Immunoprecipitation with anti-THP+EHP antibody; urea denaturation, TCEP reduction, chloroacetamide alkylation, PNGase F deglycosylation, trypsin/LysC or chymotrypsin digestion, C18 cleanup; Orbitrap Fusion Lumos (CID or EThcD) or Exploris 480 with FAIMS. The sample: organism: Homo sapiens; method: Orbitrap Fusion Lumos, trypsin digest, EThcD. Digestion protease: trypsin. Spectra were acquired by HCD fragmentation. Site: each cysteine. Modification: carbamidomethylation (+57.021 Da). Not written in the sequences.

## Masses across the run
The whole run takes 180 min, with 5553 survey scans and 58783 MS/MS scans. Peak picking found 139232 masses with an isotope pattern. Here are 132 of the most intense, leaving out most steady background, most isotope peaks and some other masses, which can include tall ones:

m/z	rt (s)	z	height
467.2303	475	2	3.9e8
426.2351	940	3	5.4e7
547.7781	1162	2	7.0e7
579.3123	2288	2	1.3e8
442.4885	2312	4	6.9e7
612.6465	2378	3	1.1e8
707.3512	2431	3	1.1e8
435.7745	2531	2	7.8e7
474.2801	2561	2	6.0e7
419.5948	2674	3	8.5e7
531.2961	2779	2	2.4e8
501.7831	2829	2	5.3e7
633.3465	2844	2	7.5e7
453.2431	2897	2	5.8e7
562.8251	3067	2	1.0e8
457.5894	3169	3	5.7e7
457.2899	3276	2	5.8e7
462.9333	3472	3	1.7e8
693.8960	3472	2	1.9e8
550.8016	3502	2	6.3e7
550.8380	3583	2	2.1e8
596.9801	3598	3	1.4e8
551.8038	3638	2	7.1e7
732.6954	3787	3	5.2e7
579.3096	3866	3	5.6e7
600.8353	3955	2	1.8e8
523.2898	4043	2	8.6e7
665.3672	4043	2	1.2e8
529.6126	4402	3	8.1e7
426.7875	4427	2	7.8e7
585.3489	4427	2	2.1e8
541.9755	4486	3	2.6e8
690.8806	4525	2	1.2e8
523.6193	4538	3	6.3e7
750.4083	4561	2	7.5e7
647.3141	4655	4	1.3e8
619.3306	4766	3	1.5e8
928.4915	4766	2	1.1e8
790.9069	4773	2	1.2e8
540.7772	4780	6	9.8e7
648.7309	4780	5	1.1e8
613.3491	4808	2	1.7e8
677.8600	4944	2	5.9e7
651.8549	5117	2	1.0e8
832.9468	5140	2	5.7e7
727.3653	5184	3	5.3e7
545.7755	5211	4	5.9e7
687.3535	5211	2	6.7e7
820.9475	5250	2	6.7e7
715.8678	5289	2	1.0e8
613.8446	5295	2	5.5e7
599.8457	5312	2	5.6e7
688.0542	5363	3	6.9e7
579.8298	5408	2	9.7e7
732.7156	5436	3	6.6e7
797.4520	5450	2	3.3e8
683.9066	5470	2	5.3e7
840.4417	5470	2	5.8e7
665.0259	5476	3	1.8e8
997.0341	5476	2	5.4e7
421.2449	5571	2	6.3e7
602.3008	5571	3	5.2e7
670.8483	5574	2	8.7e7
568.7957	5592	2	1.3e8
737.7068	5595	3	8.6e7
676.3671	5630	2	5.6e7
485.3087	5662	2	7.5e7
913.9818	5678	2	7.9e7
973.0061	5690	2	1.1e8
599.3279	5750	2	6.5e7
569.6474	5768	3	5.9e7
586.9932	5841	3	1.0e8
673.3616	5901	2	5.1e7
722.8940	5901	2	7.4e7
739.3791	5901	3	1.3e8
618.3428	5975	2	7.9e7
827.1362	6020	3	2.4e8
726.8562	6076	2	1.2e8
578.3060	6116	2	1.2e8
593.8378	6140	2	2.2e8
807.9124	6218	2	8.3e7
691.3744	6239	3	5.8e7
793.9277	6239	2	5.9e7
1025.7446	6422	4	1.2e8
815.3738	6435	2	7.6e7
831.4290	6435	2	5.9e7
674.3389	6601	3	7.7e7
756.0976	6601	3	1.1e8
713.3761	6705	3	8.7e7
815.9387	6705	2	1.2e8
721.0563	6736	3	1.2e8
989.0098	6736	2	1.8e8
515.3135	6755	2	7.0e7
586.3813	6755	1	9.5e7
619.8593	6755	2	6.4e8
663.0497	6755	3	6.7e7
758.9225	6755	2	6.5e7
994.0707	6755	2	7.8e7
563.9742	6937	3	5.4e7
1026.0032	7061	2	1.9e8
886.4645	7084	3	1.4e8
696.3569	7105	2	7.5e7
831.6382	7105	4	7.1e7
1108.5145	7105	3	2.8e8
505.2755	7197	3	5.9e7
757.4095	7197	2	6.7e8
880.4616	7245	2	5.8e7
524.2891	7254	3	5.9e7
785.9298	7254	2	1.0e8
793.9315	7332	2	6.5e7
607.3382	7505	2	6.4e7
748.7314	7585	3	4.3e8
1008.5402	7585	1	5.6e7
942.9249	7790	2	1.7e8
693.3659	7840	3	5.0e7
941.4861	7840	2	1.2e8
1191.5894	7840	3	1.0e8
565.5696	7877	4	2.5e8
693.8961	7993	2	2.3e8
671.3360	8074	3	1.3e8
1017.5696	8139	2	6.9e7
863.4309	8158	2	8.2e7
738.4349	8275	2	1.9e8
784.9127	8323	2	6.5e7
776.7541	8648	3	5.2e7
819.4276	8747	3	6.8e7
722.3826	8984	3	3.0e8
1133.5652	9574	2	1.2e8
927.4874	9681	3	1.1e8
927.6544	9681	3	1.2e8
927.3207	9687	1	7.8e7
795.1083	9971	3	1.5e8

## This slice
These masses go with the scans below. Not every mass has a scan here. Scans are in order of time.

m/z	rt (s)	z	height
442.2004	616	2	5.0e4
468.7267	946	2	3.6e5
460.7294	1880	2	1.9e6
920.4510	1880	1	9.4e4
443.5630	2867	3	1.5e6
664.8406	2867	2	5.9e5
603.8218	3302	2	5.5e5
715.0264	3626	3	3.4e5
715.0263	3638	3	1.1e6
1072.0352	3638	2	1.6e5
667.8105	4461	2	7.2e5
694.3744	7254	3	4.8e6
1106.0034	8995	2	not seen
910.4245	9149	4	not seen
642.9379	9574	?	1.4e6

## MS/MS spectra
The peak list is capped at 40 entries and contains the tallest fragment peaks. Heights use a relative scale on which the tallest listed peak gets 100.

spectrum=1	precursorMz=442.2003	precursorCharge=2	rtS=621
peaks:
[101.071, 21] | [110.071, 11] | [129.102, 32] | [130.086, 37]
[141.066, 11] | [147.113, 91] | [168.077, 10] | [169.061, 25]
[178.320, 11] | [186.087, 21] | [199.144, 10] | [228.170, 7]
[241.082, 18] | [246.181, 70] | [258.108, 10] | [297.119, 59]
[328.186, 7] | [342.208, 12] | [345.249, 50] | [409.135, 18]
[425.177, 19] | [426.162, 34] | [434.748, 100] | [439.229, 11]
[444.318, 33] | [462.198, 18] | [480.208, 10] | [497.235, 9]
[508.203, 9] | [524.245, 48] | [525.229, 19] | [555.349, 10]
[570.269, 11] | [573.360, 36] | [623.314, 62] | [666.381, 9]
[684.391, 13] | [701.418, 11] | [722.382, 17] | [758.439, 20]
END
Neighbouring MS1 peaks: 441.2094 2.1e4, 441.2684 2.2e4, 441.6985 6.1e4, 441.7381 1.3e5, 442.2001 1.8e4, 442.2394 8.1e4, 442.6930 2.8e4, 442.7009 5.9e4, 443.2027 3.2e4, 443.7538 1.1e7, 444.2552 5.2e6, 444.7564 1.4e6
Proposed peptide: unknown

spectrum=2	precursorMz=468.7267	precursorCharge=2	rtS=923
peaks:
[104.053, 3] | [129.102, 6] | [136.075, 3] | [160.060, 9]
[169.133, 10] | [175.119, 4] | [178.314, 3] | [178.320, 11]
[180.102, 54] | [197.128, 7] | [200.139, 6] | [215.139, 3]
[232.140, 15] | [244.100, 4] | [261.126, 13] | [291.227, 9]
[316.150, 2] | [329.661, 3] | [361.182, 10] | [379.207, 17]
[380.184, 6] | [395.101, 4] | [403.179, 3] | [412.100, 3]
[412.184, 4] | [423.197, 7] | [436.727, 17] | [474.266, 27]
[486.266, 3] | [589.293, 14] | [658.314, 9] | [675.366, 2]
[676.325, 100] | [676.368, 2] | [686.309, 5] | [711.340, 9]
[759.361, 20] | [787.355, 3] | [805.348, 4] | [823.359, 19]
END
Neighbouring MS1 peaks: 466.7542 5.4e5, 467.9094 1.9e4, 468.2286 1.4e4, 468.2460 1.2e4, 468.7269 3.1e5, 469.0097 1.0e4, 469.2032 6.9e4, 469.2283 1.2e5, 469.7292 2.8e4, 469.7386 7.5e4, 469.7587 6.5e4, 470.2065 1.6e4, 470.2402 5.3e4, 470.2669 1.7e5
Proposed peptide: LM(+15.99)SDLEGR (0.99)
Peak annotations:
175.119,y1
232.140,y2
361.182,y3
474.266,y4
589.293,y5
676.325,y6
823.359,y7
412.184,y7++
261.126,b2
658.314,y6-H2O
329.661,y6-H2O++
759.361,y7-CH4SO
805.348,y7-H2O
380.184,y7-CH4SO++
403.179,y7-H2O++
197.128,b2-CH4SO
436.727,precursor-CH4SO++
316.150,internal SDL
104.053,Imm-M

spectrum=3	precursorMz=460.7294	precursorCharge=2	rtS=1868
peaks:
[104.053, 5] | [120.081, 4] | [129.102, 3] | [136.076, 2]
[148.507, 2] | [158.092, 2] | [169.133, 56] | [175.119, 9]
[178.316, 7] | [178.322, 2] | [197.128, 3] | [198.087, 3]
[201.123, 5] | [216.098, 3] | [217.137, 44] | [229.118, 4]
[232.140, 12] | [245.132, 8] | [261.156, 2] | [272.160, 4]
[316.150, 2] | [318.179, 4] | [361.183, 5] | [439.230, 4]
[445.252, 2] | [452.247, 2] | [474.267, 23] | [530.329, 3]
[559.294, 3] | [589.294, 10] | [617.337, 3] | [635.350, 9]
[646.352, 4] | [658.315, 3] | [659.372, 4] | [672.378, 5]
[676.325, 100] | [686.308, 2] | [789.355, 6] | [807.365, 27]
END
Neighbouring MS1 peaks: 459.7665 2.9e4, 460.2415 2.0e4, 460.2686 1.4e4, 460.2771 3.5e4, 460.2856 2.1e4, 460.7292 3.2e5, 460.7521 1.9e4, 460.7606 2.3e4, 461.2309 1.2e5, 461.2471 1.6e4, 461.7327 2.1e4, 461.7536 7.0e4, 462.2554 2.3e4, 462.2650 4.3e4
Relative to scan 2, the neutral mass is about 15.99 Da lighter. The peaks in common include scan 2's y1, y2, y3, y4, y5 and y6. Moved by the same mass: that scan's b2 to 245.132, y7 to 807.365.
Proposed peptide: LMSDLEGR (0.99)
Peak annotations:
175.119,y1
232.140,y2
361.183,y3
474.267,y4
589.294,y5
676.325,y6
807.365,y7
245.132,b2
158.092,y1-NH3
658.315,y6-H2O
789.355,y7-H2O
217.137,a2
201.123,internal DL-CO
229.118,internal DL
316.150,internal SDL
104.053,Imm-M

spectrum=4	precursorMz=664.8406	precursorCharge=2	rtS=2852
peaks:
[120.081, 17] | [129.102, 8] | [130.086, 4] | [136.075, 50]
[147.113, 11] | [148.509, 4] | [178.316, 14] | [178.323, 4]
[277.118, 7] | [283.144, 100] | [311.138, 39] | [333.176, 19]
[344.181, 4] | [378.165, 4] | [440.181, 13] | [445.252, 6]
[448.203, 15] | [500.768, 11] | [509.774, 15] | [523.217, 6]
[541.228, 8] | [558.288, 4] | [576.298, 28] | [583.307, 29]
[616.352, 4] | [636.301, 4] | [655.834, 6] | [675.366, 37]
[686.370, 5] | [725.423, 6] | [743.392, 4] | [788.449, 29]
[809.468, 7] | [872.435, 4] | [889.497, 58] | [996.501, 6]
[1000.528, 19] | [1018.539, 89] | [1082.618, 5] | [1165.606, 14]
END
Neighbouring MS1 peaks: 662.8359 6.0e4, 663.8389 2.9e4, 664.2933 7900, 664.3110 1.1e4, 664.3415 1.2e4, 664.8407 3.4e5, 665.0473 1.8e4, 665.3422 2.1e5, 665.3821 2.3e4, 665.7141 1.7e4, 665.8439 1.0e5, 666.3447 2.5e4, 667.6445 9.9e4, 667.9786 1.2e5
Proposed peptide: YFETLVKDGEK (0.99)
Peak annotations:
147.113,y1
333.176,y3
448.203,y4
576.298,y5
675.366,y6
788.449,y7
889.497,y8
445.252,y8++
1018.539,y9
509.774,y9++
1165.606,y10
583.307,y10++
311.138,b2
440.181,b3
541.228,b4
996.501,b8
129.102,y1-H2O
130.086,y1-NH3
558.288,y5-H2O
1000.528,y9-H2O
500.768,y9-H2O++
523.217,b4-H2O
636.301,b5-H2O
283.144,a2
655.834,precursor-H2O++
277.118,internal FE
344.181,internal ETL
378.165,internal FET
120.081,Imm-F
136.075,Imm-Y

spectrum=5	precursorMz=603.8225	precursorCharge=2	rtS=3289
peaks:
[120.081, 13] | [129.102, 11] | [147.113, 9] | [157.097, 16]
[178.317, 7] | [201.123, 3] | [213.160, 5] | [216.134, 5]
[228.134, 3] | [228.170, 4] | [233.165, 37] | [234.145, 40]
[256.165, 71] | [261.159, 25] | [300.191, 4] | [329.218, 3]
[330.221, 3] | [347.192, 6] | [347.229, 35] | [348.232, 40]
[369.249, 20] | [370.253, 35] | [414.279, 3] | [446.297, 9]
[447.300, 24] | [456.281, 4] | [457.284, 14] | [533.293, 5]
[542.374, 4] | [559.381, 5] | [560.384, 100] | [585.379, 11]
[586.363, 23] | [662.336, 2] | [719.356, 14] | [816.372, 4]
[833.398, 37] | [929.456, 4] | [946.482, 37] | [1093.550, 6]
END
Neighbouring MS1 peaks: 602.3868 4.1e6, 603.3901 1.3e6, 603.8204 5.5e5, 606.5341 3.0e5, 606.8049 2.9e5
Proposed peptide: LFINGESVAEK (0.99)
Peak annotations:
147.113,y1
347.192,y3
533.293,y5
662.336,y6
719.356,y7
833.398,y8
946.482,y9
1093.550,y10
261.159,b2
129.102,y1-H2O
816.372,y8-NH3
929.456,y9-NH3
233.165,a2
120.081,Imm-F

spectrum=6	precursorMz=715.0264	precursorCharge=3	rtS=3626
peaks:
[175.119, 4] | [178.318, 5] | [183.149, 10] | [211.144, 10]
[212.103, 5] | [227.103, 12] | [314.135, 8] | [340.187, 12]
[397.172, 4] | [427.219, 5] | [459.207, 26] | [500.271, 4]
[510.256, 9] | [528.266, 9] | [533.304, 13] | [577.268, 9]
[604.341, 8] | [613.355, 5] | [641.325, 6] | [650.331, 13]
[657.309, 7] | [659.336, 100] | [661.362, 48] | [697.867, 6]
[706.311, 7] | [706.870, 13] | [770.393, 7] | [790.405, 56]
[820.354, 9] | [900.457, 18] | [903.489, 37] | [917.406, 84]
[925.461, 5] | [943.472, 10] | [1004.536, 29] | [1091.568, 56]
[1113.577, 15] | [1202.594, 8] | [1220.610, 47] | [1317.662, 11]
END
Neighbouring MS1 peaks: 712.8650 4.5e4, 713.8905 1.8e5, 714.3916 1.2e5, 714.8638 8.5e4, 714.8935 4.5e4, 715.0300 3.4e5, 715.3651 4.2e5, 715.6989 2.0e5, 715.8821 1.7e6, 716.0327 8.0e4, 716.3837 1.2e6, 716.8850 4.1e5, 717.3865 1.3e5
Proposed peptide: IEDLKDGATVAIPNEGSNSGR (0.90)
Peak annotations:
175.119,y1
577.268,y6
706.311,y7
820.354,y8
917.406,y9
459.207,y9++
943.472,b9
1113.577,b11
925.461,b9-H2O
Probable co-eluting peptide: LPESTLEGAGSTLR (2+, m/z 715.88): b2 211.144, b3 340.187, b4 427.219, b5 528.266, y5 533.304, y6 604.341, y7 661.362, b7 770.393, y8 790.405, y9 903.489, y10 1004.536, y11 1091.568, y12 1220.610, y13 1317.662

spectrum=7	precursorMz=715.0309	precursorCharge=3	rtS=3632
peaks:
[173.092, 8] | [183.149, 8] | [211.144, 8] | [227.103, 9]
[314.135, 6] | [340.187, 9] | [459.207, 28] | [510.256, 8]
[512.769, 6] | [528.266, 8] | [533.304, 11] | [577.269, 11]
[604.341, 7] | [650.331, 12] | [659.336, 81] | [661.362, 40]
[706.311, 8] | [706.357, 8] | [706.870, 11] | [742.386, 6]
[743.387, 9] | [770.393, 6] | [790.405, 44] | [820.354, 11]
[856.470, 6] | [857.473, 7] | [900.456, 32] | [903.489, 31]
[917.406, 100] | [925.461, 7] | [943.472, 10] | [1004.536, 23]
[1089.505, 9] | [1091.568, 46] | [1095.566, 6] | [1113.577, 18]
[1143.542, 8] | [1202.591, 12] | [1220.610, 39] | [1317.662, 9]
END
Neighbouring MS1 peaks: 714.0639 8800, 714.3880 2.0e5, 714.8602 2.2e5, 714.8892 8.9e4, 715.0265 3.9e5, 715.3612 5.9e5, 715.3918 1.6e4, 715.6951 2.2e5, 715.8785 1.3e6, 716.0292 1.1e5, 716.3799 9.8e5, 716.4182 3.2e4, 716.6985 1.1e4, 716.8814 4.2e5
The same precursor as scan 6 and at about the same time. The peaks in common include scan 6's b9, b11, y6, y7, y8, y9 and y9++.
Proposed peptide: IEDLKDGATVAIPNEGSNSGR (0.90)
Peak annotations:
577.269,y6
706.311,y7
820.354,y8
917.406,y9
459.207,y9++
943.472,b9
1113.577,b11
925.461,b9-H2O
512.769,b10-H2O++
1095.566,b11-H2O
Probable co-eluting peptide: LPESTLEGAGSTLR (2+, m/z 715.88): b2 211.144, b3 340.187, b5 528.266, y5 533.304, y6 604.341, y7 661.362, b7 770.393, y8 790.405, y9 903.489, y10 1004.536, y11 1091.568, y12 1220.610, y13 1317.662

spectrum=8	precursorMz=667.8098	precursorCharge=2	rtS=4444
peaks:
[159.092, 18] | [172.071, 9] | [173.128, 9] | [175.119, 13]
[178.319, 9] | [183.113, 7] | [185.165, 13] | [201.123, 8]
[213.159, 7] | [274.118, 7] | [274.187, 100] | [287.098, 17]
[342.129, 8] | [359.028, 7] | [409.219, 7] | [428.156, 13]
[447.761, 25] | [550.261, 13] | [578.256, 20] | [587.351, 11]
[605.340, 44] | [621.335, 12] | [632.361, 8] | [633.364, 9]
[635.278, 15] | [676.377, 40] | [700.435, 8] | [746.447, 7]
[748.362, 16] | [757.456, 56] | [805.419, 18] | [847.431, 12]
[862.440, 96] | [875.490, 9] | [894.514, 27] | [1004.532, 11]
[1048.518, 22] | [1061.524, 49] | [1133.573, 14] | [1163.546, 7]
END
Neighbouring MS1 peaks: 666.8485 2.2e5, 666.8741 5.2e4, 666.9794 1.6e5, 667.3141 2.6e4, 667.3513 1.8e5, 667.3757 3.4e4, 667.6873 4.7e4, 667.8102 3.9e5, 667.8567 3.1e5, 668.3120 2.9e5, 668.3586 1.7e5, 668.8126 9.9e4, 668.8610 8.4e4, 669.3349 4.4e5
Proposed peptide: GNDWGEAPVFSR (0.99)
Peak annotations:
175.119,y1
409.219,y3
605.340,y5
676.377,y6
805.419,y7
862.440,y8
1048.518,y9
1163.546,y10
172.071,b2
287.098,b3
159.092,Imm-W

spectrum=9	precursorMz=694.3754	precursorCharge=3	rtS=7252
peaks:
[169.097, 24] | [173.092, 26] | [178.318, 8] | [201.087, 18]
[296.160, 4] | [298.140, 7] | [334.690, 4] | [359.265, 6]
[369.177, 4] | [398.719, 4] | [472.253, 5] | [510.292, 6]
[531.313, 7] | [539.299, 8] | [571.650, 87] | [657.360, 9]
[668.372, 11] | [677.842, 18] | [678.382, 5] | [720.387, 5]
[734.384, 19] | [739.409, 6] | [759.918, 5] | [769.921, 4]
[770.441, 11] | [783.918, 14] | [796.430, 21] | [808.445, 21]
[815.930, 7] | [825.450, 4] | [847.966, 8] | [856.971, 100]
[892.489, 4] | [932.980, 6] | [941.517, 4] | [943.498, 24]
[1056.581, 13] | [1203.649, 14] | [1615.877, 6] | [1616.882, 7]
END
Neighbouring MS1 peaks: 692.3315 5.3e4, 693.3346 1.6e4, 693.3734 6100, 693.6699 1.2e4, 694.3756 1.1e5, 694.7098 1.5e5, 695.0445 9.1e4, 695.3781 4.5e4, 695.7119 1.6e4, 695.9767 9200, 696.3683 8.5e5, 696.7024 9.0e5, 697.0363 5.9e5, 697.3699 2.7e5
Proposed peptide: AEPAPPTTLFLFGAHGDLVK (0.99)
Peak annotations:
359.265,y3
531.313,y5
668.372,y6
334.690,y6++
739.409,y7
796.430,y8
398.719,y8++
943.498,y9
472.253,y9++
1056.581,y10
1203.649,y11
759.918,y14++
1615.877,y15
808.445,y15++
856.971,y16++
892.489,y17++
201.087,b2
298.140,b3
369.177,b4
847.966,y16-H2O++
173.092,a2
169.097,internal PA
296.160,internal PPT
510.292,internal PPTTL
657.360,internal PPTTLF
1616.882,y15 isotope

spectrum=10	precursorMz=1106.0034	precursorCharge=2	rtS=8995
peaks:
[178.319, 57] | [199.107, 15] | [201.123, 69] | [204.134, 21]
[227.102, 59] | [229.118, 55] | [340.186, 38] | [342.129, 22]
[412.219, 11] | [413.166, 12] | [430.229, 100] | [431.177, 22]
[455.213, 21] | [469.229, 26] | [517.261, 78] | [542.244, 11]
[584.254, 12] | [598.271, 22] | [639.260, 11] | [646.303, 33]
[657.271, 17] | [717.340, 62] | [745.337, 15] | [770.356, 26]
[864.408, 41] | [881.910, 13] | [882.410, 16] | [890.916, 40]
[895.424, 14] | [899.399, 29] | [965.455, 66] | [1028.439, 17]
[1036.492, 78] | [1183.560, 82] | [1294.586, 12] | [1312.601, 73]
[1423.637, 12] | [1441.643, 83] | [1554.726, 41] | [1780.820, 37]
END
Proposed peptide: DLSDPELEEFATFAESPEGK (0.99)
Peak annotations:
204.134,y2
430.229,y4
517.261,y5
646.303,y6
717.340,y7
864.408,y8
965.455,y9
1036.492,y10
1183.560,y11
1312.601,y12
1441.643,y13
1554.726,y14
1780.820,y16
890.916,y16++
229.118,b2
431.177,b4
657.271,b6
770.356,b7
899.399,b8
1028.439,b9
412.219,y4-H2O
1294.586,y12-H2O
1423.637,y13-H2O
881.910,y16-H2O++
882.410,y16-NH3++
413.166,b4-H2O
639.260,b6-H2O
201.123,a2
199.107,internal PE-CO
227.102,internal PE
340.186,internal PEL
342.129,internal DPE
455.213,internal DPEL
469.229,internal PELE
598.271,internal PELEE
745.337,internal PELEEF

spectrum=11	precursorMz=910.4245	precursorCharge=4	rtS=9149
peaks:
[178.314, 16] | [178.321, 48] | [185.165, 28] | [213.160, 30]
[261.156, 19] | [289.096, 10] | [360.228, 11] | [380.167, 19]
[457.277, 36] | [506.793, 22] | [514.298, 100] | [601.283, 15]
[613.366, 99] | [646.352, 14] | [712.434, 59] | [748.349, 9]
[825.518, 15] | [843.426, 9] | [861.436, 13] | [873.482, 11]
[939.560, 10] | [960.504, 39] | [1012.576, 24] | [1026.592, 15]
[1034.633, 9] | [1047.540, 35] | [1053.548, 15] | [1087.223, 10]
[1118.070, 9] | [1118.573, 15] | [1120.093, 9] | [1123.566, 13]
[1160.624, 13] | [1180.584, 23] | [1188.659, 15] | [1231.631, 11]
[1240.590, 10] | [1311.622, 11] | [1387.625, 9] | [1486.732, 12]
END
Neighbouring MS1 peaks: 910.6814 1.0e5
Proposed peptide: VIFPSTSEVYGMCQDQYFDEDTSNLVVGPVNK (0.99)
Peak annotations:
261.156,y2
514.298,y5
613.366,y6
712.434,y7
825.518,y8
939.560,y9
1026.592,y10
1486.732,y14
213.160,b2
360.228,b3
457.277,b4
861.436,b8
960.504,b9
1123.566,b10
1180.584,b11
1311.622,b12
843.426,b8-H2O
185.165,a2
289.096,internal CQ
601.283,internal PSTSEV

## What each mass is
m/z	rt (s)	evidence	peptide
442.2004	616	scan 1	unassigned
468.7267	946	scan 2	LM(+15.99)SDLEGR
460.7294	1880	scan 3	LMSDLEGR
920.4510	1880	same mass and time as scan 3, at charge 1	LMSDLEGR
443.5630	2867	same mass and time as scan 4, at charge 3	YFETLVKDGEK
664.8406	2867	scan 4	YFETLVKDGEK
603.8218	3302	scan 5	LFINGESVAEK
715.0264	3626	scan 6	IEDLKDGATVAIPNEGSNSGR
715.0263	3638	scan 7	IEDLKDGATVAIPNEGSNSGR
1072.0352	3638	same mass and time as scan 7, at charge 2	IEDLKDGATVAIPNEGSNSGR
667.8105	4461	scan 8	GNDWGEAPVFSR
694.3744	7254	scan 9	AEPAPPTTLFLFGAHGDLVK
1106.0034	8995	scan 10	DLSDPELEEFATFAESPEGK
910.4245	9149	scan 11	VIFPSTSEVYGMCQDQYFDEDTSNLVVGPVNK
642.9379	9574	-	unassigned